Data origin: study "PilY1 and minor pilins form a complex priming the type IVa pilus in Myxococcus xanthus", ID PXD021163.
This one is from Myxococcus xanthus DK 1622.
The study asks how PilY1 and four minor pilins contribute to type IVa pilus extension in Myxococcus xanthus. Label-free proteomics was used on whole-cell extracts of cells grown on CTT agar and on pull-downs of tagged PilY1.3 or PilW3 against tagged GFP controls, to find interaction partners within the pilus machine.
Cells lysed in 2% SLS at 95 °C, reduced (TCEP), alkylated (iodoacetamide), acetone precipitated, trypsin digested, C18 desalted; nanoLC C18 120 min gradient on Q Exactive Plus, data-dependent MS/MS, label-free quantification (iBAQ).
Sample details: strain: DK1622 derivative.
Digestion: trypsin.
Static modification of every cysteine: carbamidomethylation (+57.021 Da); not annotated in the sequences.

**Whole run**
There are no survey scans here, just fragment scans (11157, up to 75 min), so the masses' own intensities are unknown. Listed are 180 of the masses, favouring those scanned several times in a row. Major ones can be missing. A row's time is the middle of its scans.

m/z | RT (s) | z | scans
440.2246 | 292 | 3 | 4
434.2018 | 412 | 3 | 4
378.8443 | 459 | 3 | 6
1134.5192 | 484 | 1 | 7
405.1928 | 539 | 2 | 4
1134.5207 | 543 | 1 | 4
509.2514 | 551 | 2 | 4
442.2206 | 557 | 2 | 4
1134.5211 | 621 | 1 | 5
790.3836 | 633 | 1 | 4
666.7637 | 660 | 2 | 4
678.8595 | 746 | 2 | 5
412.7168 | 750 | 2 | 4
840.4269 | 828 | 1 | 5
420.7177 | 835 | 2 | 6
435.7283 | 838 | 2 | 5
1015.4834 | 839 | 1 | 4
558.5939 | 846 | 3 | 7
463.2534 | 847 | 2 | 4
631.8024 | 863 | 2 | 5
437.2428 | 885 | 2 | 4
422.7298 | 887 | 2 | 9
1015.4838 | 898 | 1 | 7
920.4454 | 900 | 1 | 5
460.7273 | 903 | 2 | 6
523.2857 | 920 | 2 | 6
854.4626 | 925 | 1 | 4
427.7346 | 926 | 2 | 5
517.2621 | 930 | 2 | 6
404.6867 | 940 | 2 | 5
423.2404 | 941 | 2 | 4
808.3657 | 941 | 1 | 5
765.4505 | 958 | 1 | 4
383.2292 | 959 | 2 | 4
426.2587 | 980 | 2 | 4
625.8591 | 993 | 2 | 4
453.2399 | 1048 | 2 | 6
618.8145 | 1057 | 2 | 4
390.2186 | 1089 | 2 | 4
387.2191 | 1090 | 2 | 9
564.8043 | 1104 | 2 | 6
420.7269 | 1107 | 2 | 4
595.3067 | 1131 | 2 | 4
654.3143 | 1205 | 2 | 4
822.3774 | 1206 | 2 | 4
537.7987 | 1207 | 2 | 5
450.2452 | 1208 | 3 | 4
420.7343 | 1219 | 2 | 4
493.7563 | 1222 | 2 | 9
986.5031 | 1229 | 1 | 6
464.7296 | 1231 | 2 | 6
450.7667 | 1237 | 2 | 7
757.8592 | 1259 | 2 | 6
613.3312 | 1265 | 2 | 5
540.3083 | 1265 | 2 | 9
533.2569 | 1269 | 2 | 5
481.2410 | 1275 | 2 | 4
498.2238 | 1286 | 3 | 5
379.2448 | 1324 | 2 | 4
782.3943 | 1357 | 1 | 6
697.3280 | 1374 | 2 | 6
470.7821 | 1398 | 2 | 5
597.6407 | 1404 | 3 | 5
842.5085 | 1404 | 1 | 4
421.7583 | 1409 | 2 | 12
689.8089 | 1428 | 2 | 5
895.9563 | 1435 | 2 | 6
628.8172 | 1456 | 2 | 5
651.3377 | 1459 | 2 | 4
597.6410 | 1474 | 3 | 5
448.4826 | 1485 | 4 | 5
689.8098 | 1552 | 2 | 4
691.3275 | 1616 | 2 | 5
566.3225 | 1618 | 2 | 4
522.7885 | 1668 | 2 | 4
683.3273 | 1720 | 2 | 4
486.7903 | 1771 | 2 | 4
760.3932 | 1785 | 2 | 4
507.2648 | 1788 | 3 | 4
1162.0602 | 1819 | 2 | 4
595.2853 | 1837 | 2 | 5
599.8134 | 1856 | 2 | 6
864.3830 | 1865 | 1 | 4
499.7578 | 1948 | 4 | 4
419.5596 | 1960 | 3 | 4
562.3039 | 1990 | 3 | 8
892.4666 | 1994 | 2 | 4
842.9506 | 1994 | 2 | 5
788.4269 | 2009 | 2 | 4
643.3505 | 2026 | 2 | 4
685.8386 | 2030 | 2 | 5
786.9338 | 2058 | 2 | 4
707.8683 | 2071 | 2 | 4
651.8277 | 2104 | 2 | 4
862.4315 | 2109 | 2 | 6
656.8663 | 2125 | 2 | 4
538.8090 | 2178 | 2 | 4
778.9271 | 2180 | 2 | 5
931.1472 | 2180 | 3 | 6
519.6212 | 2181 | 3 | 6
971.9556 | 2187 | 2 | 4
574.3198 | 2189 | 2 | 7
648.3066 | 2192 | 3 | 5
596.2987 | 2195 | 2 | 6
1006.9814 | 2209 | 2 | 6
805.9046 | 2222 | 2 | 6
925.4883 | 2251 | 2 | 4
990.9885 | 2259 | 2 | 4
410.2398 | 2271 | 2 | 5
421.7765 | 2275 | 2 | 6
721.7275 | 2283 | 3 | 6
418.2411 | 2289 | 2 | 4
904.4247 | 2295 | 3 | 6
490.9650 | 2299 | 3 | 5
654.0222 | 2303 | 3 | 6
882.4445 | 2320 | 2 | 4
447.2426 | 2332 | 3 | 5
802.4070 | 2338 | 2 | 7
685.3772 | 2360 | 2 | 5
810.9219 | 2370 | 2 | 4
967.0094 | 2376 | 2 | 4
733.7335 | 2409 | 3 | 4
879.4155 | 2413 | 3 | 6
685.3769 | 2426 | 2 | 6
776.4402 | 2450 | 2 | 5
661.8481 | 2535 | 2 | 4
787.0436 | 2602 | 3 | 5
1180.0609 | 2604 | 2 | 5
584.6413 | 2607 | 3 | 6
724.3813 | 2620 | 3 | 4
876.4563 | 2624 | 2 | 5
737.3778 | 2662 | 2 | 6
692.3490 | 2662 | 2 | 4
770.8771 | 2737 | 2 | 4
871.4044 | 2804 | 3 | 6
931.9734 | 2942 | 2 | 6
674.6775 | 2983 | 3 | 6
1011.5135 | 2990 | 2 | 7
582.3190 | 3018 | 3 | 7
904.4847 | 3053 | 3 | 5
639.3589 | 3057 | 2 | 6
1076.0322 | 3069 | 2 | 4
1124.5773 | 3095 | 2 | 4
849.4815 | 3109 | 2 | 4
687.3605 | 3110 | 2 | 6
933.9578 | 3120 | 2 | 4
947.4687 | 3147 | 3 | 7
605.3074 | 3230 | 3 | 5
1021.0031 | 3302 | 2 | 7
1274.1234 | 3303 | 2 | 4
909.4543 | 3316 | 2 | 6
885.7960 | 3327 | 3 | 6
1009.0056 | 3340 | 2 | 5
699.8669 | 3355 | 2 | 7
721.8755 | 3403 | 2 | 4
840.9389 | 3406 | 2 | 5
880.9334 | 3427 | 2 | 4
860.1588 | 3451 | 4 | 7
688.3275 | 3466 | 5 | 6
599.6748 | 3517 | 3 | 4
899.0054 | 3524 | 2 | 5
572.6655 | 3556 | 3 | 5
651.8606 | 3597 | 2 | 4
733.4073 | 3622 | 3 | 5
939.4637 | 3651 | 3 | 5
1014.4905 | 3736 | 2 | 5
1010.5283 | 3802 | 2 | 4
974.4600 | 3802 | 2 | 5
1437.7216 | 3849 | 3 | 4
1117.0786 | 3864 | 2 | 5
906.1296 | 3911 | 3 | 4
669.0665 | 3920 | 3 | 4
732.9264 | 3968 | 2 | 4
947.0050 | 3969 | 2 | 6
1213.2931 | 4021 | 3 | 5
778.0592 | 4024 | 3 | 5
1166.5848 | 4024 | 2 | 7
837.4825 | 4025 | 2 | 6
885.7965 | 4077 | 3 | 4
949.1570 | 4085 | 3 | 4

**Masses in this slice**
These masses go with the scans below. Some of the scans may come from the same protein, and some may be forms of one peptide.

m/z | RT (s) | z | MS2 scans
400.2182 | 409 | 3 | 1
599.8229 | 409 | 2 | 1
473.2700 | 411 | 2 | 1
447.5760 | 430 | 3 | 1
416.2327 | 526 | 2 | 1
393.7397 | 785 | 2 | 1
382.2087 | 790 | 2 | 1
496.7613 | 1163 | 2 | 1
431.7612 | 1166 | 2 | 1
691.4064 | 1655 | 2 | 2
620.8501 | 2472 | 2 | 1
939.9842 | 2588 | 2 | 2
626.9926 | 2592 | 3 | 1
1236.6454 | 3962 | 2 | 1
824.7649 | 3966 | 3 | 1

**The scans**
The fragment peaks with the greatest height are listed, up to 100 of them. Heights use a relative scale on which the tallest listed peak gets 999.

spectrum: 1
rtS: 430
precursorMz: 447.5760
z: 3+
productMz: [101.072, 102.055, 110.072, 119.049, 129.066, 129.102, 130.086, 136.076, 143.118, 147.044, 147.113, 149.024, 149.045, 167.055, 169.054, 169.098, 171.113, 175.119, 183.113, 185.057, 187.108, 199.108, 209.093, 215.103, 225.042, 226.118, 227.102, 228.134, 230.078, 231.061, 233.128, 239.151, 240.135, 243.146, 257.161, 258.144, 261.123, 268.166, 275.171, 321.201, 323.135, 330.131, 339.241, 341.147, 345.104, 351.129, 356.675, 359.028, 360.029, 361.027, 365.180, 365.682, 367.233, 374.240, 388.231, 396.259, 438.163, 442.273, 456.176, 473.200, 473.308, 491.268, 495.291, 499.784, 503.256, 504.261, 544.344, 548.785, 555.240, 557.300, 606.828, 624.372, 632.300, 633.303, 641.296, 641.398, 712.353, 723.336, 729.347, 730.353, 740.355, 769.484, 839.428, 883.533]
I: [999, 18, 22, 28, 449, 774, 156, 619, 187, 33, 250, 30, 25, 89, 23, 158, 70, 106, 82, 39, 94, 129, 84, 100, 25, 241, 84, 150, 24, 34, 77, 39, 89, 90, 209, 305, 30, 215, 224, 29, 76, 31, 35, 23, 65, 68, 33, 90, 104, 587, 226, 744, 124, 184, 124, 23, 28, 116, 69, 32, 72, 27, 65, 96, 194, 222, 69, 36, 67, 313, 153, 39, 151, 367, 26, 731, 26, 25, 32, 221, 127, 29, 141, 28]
Sequence: GAVDDNKPAVVQK
Confidence: 0.99
Competing matches: none in contention
Marked peaks:
y1+: 147.113
y2+: 275.171
y3+: 374.240
y4+: 473.308
y5+: 544.344
y6+: 641.398
y6++: 321.201
y7+: 769.484
y8+: 883.533
y8++: 442.273
y9++: 499.784
y10++: 557.300
y11++: 606.828
b2+: 129.066
b3+: 228.134
y1-H2O+: 129.102
y1-NH3+: 130.086
y2-H2O+: 257.161
y2-NH3+: 258.144
y6-NH3+: 624.372
y9-NH3++: 491.268
y10-NH3++: 548.785
a2+: 101.072
internal PAV: 268.166
internal VDD: 330.131
internal DDN: 345.104
internal PAVV: 367.233
internal KPAV: 396.259
internal DDNK: 473.200
internal PAVVQ: 495.291

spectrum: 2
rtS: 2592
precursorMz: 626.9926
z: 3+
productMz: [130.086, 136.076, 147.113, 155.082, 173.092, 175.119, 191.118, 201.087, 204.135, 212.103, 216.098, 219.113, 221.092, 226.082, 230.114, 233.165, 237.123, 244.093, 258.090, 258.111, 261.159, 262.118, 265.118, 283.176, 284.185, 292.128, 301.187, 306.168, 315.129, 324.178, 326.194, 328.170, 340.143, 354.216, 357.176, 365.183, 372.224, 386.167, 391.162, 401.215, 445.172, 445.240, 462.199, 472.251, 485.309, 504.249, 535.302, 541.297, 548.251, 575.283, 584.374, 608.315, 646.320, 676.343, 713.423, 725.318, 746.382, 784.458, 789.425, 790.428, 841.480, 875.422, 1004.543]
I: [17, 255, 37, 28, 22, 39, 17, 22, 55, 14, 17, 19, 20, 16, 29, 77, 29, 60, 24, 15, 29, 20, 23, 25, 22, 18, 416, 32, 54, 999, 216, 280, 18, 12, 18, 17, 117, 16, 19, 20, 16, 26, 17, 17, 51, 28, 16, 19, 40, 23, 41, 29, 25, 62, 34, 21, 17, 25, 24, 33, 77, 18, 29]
Sequence: LFNEAATQYGAEVLAPGK
Confidence: 0.99
Competing matches: none in contention
Marked peaks:
y1+: 147.113
y2+: 204.135
y3+: 301.187
y4+: 372.224
y5+: 485.309
y6+: 584.374
y7+: 713.423
y8+: 784.458
y9+: 841.480
y10+: 1004.543
b2+: 261.159
b4+: 504.249
b5+: 575.283
b6+: 646.320
b8+: 875.422
y1-NH3+: 130.086
y3-H2O+: 283.176
y4-H2O+: 354.216
a2+: 233.165
internal YGA: 292.128
internal NEA: 315.129
internal GAEV: 357.176
internal NEAA: 386.167
internal FNE: 391.162
internal FNEA: 462.199
immonium Y: 136.076

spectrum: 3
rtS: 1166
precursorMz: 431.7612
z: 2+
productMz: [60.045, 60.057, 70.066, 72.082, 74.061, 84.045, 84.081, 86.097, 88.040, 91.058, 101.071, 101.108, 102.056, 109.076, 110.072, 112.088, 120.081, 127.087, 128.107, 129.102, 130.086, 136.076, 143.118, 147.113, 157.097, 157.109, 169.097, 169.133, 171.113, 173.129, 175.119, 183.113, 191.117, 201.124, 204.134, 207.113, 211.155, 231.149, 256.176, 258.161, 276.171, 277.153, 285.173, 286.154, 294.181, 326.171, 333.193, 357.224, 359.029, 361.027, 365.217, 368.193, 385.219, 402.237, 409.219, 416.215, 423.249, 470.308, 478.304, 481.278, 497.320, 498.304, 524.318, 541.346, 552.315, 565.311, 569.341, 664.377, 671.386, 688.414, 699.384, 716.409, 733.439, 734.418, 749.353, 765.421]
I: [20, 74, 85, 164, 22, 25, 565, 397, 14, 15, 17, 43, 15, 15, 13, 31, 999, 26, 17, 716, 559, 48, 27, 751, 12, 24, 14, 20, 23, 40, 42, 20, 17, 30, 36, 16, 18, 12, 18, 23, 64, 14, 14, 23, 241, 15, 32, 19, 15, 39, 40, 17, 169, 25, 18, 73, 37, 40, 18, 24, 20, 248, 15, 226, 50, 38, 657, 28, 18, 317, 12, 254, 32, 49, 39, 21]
Sequence: RVEIAFK
Confidence: 0.99
Competing matches: none in contention
Marked peaks:
y1+: 147.113
y2+: 294.181
y3+: 365.217
y4+: 478.304
b2+: 256.176
b3+: 385.219
b4+: 498.304
b5+: 569.341
b5++: 285.173
b6+: 716.409
y1-H2O+: 129.102
y1-NH3+: 130.086
y2-NH3+: 277.153
b3-NH3+: 368.193
b4-NH3+: 481.278
b5-NH3+: 552.315
b5-H2O++: 276.171
b6-NH3+: 699.384
a3+: 357.224
a4+: 470.308
a5+: 541.346
a6+: 688.414
prec-NH3++: 423.249
immonium V: 72.082
immonium E-H2O: 84.045
immonium K-NH3: 84.081
immonium L/I: 86.097
immonium K: 101.108
immonium E: 102.056
immonium R-NH3: 112.088
immonium F: 120.081

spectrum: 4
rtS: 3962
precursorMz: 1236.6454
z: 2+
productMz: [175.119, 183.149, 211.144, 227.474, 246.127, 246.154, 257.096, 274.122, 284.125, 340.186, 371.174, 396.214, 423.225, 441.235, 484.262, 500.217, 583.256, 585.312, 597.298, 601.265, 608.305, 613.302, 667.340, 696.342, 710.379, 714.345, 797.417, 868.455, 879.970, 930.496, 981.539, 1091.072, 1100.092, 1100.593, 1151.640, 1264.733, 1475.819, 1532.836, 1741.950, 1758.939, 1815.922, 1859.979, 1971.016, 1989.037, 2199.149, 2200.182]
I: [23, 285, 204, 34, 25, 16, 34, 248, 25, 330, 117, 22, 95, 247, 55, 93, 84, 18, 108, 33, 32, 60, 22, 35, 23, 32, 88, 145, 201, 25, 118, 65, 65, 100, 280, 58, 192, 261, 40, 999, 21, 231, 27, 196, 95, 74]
Sequence: ICPIETPEGPNIGLIASLSTYAR
Confidence: 0.99
Competing matches: none in contention
Marked peaks:
y1+: 175.119
y2+: 246.154
y5+: 597.298
y6+: 710.379
y7+: 797.417
y8+: 868.455
y9+: 981.539
y11+: 1151.640
y12+: 1264.733
y14+: 1475.819
y15+: 1532.836
y17+: 1758.939
y17++: 879.970
y18+: 1859.979
y18++: 930.496
y19+: 1989.037
y21+: 2199.149
y21++: 1100.092
b2+: 274.122
b3+: 371.174
b4+: 484.262
b5+: 613.302
b6+: 714.345
y19-H2O+: 1971.016
y21-H2O++: 1091.072
b6-H2O+: 696.342
a2+: 246.127
internal PI-CO: 183.149
internal PI: 211.144
internal PEG: 284.125
internal PIE: 340.186
internal PIET: 441.235
internal CPIE: 500.217
internal PEGPNI: 608.305
y21++ 13C: 1100.593

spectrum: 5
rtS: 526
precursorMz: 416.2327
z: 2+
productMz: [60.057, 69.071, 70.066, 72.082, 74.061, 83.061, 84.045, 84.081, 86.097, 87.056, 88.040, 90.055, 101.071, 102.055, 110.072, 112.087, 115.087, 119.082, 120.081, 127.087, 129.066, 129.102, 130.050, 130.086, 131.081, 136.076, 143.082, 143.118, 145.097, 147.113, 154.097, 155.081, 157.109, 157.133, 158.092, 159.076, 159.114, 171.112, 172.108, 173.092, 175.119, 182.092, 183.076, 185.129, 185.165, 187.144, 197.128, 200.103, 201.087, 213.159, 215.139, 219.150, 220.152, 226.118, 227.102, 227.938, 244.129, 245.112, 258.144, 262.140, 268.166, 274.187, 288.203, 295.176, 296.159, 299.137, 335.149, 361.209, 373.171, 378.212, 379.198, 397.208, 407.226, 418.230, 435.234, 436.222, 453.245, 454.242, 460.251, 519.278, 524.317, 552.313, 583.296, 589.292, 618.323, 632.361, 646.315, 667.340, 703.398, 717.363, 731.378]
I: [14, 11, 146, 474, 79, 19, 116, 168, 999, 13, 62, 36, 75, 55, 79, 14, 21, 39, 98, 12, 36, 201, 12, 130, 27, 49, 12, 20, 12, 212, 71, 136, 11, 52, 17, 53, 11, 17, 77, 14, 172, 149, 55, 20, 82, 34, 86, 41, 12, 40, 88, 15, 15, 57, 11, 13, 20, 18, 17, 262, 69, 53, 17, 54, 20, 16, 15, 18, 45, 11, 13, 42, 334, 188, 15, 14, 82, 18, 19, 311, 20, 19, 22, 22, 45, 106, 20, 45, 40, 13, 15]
Sequence: QAITGVDK
Confidence: 0.99
Competing matches: none in contention
Marked peaks:
y1+: 147.113
y2+: 262.140
y3+: 361.209
y4+: 418.230
y5+: 519.278
y6+: 632.361
y7+: 703.398
b2+: 200.103
y1-H2O+: 129.102
y1-NH3+: 130.086
y2-H2O+: 244.129
y2-NH3+: 245.112
b2-H2O+: 182.092
b2-NH3+: 183.076
b3-H2O+: 295.176
b3-NH3+: 296.159
b4-NH3+: 397.208
b5-H2O+: 453.245
b6-H2O+: 552.313
b7-H2O+: 667.340
a1+: 101.071
a2+: 172.108
prec-H2O++: 407.226
internal TG-CO: 131.081
internal AI-CO: 157.133
internal TG: 159.076
internal AI: 185.129
internal IT-CO: 187.144
internal IT-H2O: 197.128
internal IT: 215.139
internal TGV: 258.144
internal TGVD: 373.171
immonium V: 72.082
immonium T: 74.061
immonium Q-NH3: 84.045
immonium K-NH3: 84.081
immonium L/I: 86.097
immonium D: 88.040

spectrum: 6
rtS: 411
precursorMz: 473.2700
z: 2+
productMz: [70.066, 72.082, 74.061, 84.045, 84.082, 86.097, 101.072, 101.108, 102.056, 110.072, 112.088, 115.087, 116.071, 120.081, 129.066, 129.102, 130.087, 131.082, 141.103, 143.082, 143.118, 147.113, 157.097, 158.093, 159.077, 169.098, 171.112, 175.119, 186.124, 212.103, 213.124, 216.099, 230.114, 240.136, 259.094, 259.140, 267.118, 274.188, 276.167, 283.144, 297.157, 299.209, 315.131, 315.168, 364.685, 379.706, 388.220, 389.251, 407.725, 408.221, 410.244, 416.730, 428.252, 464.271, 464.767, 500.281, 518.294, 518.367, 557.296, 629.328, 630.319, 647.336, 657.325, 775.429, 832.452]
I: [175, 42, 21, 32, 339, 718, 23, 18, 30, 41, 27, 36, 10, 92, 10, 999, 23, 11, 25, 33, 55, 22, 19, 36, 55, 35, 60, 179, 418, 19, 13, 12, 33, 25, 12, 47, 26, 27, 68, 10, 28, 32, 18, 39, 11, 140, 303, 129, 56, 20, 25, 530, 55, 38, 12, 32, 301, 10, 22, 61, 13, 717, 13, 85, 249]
Sequence: LGKEEITR
Confidence: 0.99
Competing matches: none in contention
Marked peaks:
y1+: 175.119
y2+: 276.167
y3+: 389.251
y4+: 518.294
y5+: 647.336
y6+: 775.429
y6++: 388.220
y7+: 832.452
y7++: 416.730
b2+: 171.112
b3+: 299.209
b4+: 428.252
b5+: 557.296
y1-NH3+: 158.093
y2-NH3+: 259.140
y4-H2O+: 500.281
y5-H2O+: 629.328
y5-H2O++: 315.168
y6-NH3++: 379.706
y7-H2O++: 407.725
y7-NH3++: 408.221
b4-H2O+: 410.244
a2+: 143.118
prec-H2O++: 464.271
internal GK: 186.124
internal EE: 259.094
immonium T: 74.061
immonium E-H2O: 84.045
immonium K-NH3: 84.082
immonium L/I: 86.097
immonium K: 101.108
immonium E: 102.056
immonium R-NH3: 112.088

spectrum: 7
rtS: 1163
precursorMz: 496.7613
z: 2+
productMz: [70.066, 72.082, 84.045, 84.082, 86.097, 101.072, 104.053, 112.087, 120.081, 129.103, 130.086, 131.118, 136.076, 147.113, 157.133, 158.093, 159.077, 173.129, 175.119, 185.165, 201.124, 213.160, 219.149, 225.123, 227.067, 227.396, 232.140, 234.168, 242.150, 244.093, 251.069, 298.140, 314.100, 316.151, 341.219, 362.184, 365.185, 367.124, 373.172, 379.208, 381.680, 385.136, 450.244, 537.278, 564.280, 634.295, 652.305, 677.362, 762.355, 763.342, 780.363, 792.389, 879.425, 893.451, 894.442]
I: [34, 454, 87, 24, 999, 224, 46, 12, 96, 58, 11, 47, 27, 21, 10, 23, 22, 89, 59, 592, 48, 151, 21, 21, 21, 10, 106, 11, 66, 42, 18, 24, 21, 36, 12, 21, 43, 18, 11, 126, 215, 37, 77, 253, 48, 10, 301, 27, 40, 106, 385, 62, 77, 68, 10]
Sequence: VLQDSAFGR
Confidence: 0.99
Competing matches: none in contention
Marked peaks:
y1+: 175.119
y2+: 232.140
y3+: 379.208
y4+: 450.244
y5+: 537.278
y6+: 652.305
y7+: 780.363
y8+: 893.451
b2+: 213.160
b3+: 341.219
y1-NH3+: 158.093
y3-NH3+: 362.184
y6-H2O+: 634.295
y7-H2O+: 762.355
y7-NH3+: 763.342
y7-H2O++: 381.680
a2+: 185.165
internal SA: 159.077
internal LQ: 242.150
internal QD: 244.093
immonium V: 72.082
immonium Q-NH3: 84.045
immonium L/I: 86.097
immonium Q: 101.072
immonium R-NH3: 112.087
immonium F: 120.081

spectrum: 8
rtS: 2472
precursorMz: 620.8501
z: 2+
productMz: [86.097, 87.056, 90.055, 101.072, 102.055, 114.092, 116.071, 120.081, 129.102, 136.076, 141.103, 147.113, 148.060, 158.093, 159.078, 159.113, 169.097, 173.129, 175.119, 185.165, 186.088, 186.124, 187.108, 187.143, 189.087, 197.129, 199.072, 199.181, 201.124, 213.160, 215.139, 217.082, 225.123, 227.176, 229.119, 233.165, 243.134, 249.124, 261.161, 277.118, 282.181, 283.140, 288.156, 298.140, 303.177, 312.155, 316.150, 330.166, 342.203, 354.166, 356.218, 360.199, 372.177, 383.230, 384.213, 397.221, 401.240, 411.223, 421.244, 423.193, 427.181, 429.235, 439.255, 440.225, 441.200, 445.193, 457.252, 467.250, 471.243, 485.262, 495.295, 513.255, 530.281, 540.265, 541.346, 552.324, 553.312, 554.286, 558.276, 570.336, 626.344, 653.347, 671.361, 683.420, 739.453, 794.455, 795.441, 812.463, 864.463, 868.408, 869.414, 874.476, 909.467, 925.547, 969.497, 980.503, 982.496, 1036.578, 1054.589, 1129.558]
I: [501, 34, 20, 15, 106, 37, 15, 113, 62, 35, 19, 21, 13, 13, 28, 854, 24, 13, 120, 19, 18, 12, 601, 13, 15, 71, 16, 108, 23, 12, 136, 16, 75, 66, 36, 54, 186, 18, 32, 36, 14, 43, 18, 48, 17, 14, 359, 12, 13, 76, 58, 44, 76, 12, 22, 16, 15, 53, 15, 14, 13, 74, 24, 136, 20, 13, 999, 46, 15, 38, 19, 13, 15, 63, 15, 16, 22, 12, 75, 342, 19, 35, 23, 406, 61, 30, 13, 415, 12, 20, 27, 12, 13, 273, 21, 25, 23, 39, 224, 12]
Sequence: SVELELLPGQR
Confidence: 0.99
Competing matches: none in contention
Marked peaks:
y1+: 175.119
y2+: 303.177
y3+: 360.199
y4+: 457.252
y5+: 570.336
y6+: 683.420
y7+: 812.463
y8+: 925.547
y9+: 1054.589
b2+: 187.108
b3+: 316.150
b4+: 429.235
b5+: 558.276
b6+: 671.361
y1-NH3+: 158.093
y4-NH3+: 440.225
y5-NH3+: 553.312
y7-H2O+: 794.455
y7-NH3+: 795.441
y9-H2O+: 1036.578
b2-H2O+: 169.097
b3-H2O+: 298.140
b4-H2O+: 411.223
b5-H2O+: 540.265
b6-H2O+: 653.347
a2+: 159.113
a3+: 288.156
a4+: 401.240
a5+: 530.281
internal GQ: 186.088
internal LL-CO: 199.181
internal VE-CO: 201.124
internal EL-CO: 215.139
internal EL-H2O: 225.123
internal LL: 227.176
internal VE: 229.119
internal EL: 243.134
internal PGQ: 283.140
internal VEL: 342.203
internal ELE-H2O: 354.166
internal LEL: 356.218
internal ELE: 372.177
internal VELE: 471.243
internal ELEL: 485.262
immonium L/I: 86.097
immonium Q: 101.072
immonium E: 102.055

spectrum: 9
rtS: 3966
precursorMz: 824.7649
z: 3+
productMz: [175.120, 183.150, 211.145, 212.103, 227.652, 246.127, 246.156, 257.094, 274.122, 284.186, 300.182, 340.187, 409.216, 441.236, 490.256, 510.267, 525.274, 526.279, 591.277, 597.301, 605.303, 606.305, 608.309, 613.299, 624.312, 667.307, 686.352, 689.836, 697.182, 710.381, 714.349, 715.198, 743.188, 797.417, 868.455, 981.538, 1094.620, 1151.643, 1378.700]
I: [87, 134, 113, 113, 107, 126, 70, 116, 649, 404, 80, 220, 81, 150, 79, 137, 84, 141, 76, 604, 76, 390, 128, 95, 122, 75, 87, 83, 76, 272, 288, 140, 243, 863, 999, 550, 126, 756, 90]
The same neutral mass as scan 4, at another charge and at about the same time. The peaks in common include that scan's y1+, y2+, y5+, y6+, y7+, y8+, y9+ and y11+.
Sequence: ICPIETPEGPNIGLIASLSTYAR
Confidence: 0.99
Competing matches: none in contention
Marked peaks:
y1+: 175.120
y2+: 246.156
y3+: 409.216
y4+: 510.267
y5+: 597.301
y6+: 710.381
y7+: 797.417
y8+: 868.455
y9+: 981.538
y10+: 1094.620
y11+: 1151.643
b2+: 274.122
b5+: 613.299
b6+: 714.349
a2+: 246.127
a6+: 686.352
internal PI-CO: 183.150
internal PI: 211.145
internal PN: 212.103
internal PIE: 340.187
internal PIET: 441.236

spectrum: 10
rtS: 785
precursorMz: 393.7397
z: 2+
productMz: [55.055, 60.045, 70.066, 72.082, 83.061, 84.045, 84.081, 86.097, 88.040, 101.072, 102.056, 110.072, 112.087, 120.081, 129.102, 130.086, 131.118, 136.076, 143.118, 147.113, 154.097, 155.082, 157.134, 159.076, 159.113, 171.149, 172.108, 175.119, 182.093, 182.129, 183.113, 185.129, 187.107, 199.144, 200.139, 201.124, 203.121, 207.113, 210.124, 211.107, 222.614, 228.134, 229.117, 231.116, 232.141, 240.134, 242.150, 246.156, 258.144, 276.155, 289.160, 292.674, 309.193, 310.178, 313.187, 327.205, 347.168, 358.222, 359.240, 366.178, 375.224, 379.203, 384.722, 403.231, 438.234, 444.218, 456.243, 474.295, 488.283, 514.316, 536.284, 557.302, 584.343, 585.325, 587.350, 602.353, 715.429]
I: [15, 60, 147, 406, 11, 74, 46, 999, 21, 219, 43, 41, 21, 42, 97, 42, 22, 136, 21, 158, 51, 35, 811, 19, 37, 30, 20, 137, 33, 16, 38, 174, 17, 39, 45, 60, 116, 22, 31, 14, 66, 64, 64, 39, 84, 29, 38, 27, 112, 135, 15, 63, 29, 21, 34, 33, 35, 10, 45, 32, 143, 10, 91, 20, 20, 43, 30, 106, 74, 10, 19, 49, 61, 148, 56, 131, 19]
Sequence: ALQVVEK
Confidence: 0.99
Competing matches: none in contention
Marked peaks:
y1+: 147.113
y2+: 276.155
y3+: 375.224
y4+: 474.295
y5+: 602.353
y6+: 715.429
y6++: 358.222
b2+: 185.129
b3+: 313.187
y1-H2O+: 129.102
y1-NH3+: 130.086
y2-H2O+: 258.144
y5-H2O+: 584.343
y5-NH3+: 585.325
y5-H2O++: 292.674
a2+: 157.134
internal VV-CO: 171.149
internal VV: 199.144
internal QV-CO: 200.139
internal QV: 228.134
internal LQ: 242.150
internal QVV: 327.205
internal QVVE: 456.243
immonium V: 72.082
immonium E-H2O: 84.045
immonium K-NH3: 84.081
immonium L/I: 86.097
immonium Q: 101.072
immonium E: 102.056
Another precursor seems to contribute: VEHVALSPDGR [z=3] - y1+ 175.119, b2+ 229.117, y2+ 232.141, y3+ 347.168, b3+ 366.178, y4+ 444.218, b5+ 536.284

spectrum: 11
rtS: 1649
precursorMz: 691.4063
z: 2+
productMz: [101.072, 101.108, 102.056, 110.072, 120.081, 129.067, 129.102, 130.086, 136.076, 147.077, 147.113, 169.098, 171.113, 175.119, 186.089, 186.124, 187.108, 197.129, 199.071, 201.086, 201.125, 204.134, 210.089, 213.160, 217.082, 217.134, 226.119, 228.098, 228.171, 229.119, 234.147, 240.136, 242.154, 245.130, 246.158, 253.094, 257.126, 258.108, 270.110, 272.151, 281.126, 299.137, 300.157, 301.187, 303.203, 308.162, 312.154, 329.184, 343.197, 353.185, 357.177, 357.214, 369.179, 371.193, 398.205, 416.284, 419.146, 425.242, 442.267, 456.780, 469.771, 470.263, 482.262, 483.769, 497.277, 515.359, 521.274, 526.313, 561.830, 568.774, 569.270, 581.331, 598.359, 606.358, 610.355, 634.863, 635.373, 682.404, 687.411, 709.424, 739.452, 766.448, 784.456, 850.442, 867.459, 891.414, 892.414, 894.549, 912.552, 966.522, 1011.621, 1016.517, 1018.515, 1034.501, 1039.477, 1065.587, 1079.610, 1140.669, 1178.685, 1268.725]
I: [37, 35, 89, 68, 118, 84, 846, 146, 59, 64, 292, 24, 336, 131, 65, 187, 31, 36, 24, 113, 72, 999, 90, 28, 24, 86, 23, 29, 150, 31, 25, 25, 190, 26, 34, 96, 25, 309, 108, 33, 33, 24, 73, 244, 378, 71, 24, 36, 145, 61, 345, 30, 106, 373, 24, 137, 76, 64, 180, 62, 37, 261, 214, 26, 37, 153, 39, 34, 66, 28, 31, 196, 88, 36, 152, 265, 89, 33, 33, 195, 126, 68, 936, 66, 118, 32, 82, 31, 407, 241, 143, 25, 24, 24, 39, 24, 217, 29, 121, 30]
Sequence: IGAEVKPGDVLVGK
Confidence: 0.99
Competing matches: none in contention
Marked peaks:
y1+: 147.113
y2+: 204.134
y3+: 303.203
y4+: 416.284
y5+: 515.359
y7+: 687.411
y8+: 784.456
y9+: 912.552
y9++: 456.780
y10+: 1011.621
y11+: 1140.669
y12++: 606.358
y13+: 1268.725
y13++: 634.863
b2+: 171.113
b3+: 242.154
b4+: 371.193
b5+: 470.263
b6+: 598.359
b9+: 867.459
b10+: 966.522
b10++: 483.769
b11+: 1079.610
b12+: 1178.685
y1-H2O+: 129.102
y1-NH3+: 130.086
y2-H2O+: 186.124
y2-NH3+: 187.108
y8-H2O+: 766.448
y9-H2O+: 894.549
y11-H2O++: 561.830
b4-H2O+: 353.185
b6-NH3+: 581.331
b9-NH3+: 850.442
a4+: 343.197
a5+: 442.267
prec-H2O++: 682.404
internal GA-CO: 101.072
internal GA: 129.067
internal AE: 201.086
internal EV-CO: 201.125
internal VL: 213.160
internal VK: 228.171
internal EV: 229.119
internal GAE: 258.108
internal PGD: 270.110
internal AEV: 300.157
internal GAEV: 357.177
internal EVK: 357.214
internal PGDV: 369.179
internal KPGD: 398.205
internal PGDVL: 482.262
immonium K: 101.108
immonium E: 102.056

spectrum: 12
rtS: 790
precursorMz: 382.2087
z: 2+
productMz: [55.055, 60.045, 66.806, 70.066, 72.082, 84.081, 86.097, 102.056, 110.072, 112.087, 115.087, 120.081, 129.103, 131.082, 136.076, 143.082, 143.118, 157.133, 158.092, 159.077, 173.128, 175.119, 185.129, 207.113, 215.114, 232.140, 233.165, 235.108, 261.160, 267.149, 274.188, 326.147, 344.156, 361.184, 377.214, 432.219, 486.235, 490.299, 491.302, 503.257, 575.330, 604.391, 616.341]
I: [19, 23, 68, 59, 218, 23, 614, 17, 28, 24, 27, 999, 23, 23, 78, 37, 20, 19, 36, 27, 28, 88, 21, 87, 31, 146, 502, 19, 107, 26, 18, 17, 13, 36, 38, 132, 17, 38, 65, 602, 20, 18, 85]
Sequence: FLAAEGR
Confidence: 0.99
Competing matches: none in contention
Marked peaks:
y1+: 175.119
y2+: 232.140
y3+: 361.184
y4+: 432.219
y5+: 503.257
y6+: 616.341
b2+: 261.160
y1-NH3+: 158.092
y2-NH3+: 215.114
y3-NH3+: 344.156
y5-NH3+: 486.235
a2+: 233.165
internal AA-CO: 115.087
internal AA: 143.082
internal LA-CO: 157.133
internal LA: 185.129
immonium L/I: 86.097
immonium E: 102.056
immonium R-NH3: 112.087
immonium F: 120.081

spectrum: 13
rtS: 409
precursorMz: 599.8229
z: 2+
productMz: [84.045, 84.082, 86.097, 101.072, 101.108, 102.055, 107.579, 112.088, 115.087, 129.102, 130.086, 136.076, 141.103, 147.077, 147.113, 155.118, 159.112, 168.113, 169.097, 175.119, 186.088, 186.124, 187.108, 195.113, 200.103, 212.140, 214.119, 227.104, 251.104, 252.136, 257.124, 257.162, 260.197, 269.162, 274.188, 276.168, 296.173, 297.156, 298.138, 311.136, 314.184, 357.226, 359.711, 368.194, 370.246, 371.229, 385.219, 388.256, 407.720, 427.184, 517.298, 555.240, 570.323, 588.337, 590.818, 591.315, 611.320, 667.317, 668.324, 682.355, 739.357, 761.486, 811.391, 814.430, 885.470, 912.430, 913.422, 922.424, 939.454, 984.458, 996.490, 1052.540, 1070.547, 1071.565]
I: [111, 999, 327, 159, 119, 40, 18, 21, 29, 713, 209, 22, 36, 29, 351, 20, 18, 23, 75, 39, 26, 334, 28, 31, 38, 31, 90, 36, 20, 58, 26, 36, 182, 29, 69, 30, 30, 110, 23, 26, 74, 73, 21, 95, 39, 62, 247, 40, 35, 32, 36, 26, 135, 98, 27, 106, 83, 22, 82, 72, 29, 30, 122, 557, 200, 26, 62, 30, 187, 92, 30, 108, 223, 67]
Sequence: KGQAPEAEQLK
Confidence: 0.99
Competing matches: none in contention
Marked peaks:
y1+: 147.113
y2+: 260.197
y3+: 388.256
y4+: 517.298
y5+: 588.337
y7+: 814.430
y7++: 407.720
y8+: 885.470
y10+: 1070.547
b2+: 186.124
b3+: 314.184
b4+: 385.219
b6+: 611.320
b7+: 682.355
b8+: 811.391
b9+: 939.454
b10+: 1052.540
y1-H2O+: 129.102
y1-NH3+: 130.086
y3-H2O+: 370.246
y3-NH3+: 371.229
y5-H2O+: 570.323
y9-NH3+: 996.490
b2-H2O+: 168.113
b2-NH3+: 169.097
b3-H2O+: 296.173
b3-NH3+: 297.156
b4-NH3+: 368.194
b9-NH3+: 922.424
a1+: 101.108
a4+: 357.226
prec-H2O++: 590.818
prec-NH3++: 591.315
internal GQ: 186.088
internal QA: 200.103
internal PE: 227.104
internal GQA: 257.124
internal APE: 298.138
internal PEAE: 427.184
internal PEAEQ: 555.240
internal PEAEQL: 668.324
immonium E-H2O: 84.045
immonium K-NH3: 84.082
immonium L/I: 86.097
immonium Q: 101.072
immonium E: 102.055

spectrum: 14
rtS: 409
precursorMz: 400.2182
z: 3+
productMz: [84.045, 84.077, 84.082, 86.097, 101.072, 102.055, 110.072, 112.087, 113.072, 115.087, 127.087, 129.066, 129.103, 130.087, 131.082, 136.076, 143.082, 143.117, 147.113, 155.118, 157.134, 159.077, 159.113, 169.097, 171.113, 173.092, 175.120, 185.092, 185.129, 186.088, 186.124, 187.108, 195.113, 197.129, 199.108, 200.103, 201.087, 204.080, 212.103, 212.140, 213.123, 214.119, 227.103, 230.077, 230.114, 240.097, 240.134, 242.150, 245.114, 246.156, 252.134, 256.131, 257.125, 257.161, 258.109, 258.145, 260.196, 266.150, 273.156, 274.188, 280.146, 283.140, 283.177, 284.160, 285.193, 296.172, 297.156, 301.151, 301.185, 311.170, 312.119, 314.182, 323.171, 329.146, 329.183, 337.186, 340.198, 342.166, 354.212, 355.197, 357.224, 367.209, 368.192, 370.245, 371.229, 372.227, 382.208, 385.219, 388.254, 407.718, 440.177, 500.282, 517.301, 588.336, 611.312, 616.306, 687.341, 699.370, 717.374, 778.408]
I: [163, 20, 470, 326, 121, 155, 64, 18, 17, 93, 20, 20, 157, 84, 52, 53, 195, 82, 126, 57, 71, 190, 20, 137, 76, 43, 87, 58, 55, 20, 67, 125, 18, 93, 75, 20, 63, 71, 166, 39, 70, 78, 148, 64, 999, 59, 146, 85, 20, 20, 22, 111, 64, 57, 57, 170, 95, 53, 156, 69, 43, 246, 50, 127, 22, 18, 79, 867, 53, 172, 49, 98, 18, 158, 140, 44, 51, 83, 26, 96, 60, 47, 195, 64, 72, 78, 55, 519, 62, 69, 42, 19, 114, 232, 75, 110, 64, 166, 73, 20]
Same neutral mass as scan 13, at another charge and at about the same time. Recurring here: that scan's b4+, b6+, y1+, y2+, y3+, y4+, y5+ and y7++.
Sequence: KGQAPEAEQLK
Confidence: 0.99
Competing matches: none in contention
Marked peaks:
y1+: 147.113
y2+: 260.196
y3+: 388.254
y4+: 517.301
y5+: 588.336
y6+: 717.374
y7++: 407.718
b2+: 186.124
b3+: 314.182
b4+: 385.219
b6+: 611.312
y1-H2O+: 129.103
y1-NH3+: 130.087
y3-H2O+: 370.245
y3-NH3+: 371.229
y6-H2O+: 699.370
b2-NH3+: 169.097
b3-H2O+: 296.172
b3-NH3+: 297.156
b4-H2O+: 367.209
b4-NH3+: 368.192
a4+: 357.224
internal GQA: 257.125
internal AEQ: 329.146
immonium E-H2O: 84.045
immonium K-NH3: 84.082
immonium L/I: 86.097
immonium Q: 101.072
immonium E: 102.055

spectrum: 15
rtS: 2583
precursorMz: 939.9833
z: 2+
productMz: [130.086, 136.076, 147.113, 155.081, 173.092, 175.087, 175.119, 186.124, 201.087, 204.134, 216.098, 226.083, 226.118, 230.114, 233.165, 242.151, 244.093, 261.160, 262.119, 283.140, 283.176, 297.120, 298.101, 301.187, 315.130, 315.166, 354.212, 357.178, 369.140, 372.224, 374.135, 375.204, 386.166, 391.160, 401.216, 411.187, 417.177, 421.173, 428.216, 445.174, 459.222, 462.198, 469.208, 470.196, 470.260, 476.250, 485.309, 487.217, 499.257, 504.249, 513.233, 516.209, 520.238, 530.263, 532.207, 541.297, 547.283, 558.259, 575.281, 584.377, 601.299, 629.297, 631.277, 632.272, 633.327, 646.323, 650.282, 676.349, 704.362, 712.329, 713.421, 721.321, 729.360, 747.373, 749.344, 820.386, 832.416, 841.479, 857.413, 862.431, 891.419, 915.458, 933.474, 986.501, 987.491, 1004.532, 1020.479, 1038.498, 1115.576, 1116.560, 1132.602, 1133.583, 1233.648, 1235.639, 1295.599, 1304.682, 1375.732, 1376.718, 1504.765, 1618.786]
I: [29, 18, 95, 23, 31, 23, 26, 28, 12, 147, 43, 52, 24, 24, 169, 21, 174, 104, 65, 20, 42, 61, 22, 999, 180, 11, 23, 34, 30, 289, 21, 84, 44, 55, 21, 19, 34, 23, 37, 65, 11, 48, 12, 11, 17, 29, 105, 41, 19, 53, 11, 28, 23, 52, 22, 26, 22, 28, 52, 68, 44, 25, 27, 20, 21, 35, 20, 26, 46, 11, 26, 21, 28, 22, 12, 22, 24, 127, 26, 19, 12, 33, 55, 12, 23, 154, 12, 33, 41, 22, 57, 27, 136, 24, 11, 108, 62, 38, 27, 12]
Same neutral mass as scan 2, in a different charge state and at about the same time. Shared peaks include scan 2's y1+, y2+, y3+, y4+, y5+, y6+, y7+ and y9+.
Sequence: LFNEAATQYGAEVLAPGK
Confidence: 0.99
Competing matches: none in contention
Marked peaks:
y1+: 147.113
y2+: 204.134
y3+: 301.187
y4+: 372.224
y5+: 485.309
y6+: 584.377
y7+: 713.421
y9+: 841.479
y11+: 1132.602
y12+: 1233.648
y13+: 1304.682
y14+: 1375.732
y15+: 1504.765
b2+: 261.160
b3+: 375.204
b4+: 504.249
b5+: 575.281
b6+: 646.323
b7+: 747.373
b9+: 1038.498
b12+: 1295.599
y1-NH3+: 130.086
y2-H2O+: 186.124
y3-H2O+: 283.176
y4-H2O+: 354.212
y11-NH3+: 1115.576
b4-NH3+: 487.217
b5-NH3+: 558.259
b6-NH3+: 629.297
b7-H2O+: 729.360
b8-H2O+: 857.413
b9-H2O+: 1020.479
a2+: 233.165
a4+: 476.250
internal PG: 155.081
internal AT: 173.092
internal EA: 201.087
internal NE-CO: 216.098
internal NE-H2O: 226.083
internal APG: 226.118
internal TQ: 230.114
internal NE: 244.093
internal FN: 262.119
internal NEA-H2O: 297.120
internal NEA: 315.130
internal GAEV: 357.178
internal NEAA: 386.166
internal FNE: 391.160
internal YGAE: 421.173
internal FNEA: 462.198
immonium Y: 136.076

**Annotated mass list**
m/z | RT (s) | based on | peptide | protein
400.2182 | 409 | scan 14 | KGQAPEAEQLK | Probable cation:acetate symporter ActP (Q1D028)
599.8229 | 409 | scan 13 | KGQAPEAEQLK | Probable cation:acetate symporter ActP (Q1D028)
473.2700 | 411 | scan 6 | LGKEEITR | rpoB
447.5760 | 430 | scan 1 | GAVDDNKPAVVQK | Tetratricopeptide repeat protein (Q1D2U5)
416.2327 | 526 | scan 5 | QAITGVDK | Probable cation:acetate symporter ActP (Q1D028)
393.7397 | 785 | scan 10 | ALQVVEK | Tetratricopeptide repeat protein (Q1D2U5)
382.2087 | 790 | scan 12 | FLAAEGR | Tetratricopeptide repeat protein (Q1D2U5)
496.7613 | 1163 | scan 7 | VLQDSAFGR | rpoB
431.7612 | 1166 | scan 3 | RVEIAFK | Tetratricopeptide repeat protein (Q1D2U5)
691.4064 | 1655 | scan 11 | IGAEVKPGDVLVGK | rpoB
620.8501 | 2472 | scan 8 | SVELELLPGQR | rpoB
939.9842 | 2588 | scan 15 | LFNEAATQYGAEVLAPGK | Probable cation:acetate symporter ActP (Q1D028)
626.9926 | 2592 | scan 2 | LFNEAATQYGAEVLAPGK | Probable cation:acetate symporter ActP (Q1D028)
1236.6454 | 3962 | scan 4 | ICPIETPEGPNIGLIASLSTYAR | rpoB
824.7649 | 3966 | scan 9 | ICPIETPEGPNIGLIASLSTYAR | rpoB

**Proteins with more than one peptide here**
- Scans 1, 3, 10 and 12: 4 peptides of Tetratricopeptide repeat protein (MXAN_4870, Q1D2U5). These scans cover residues 620-626, 835-847, 928-934 and 1019-1025 of its 1218 residues.
- Scans 2, 5, 13, 14 and 15: 3 peptides of Probable cation:acetate symporter ActP (MXAN_5858, Q1D028). These scans cover residues 219-236, 306-313 and 369-379 of its 544 residues.
- Scans 4, 6, 7, 8, 9 and 11: 5 peptides of DNA-directed RNA polymerase subunit beta (rpoB, Q1D7U3). These scans cover residues 261-271, 580-602, 868-875, 896-909 and 989-997 of its 1408 residues.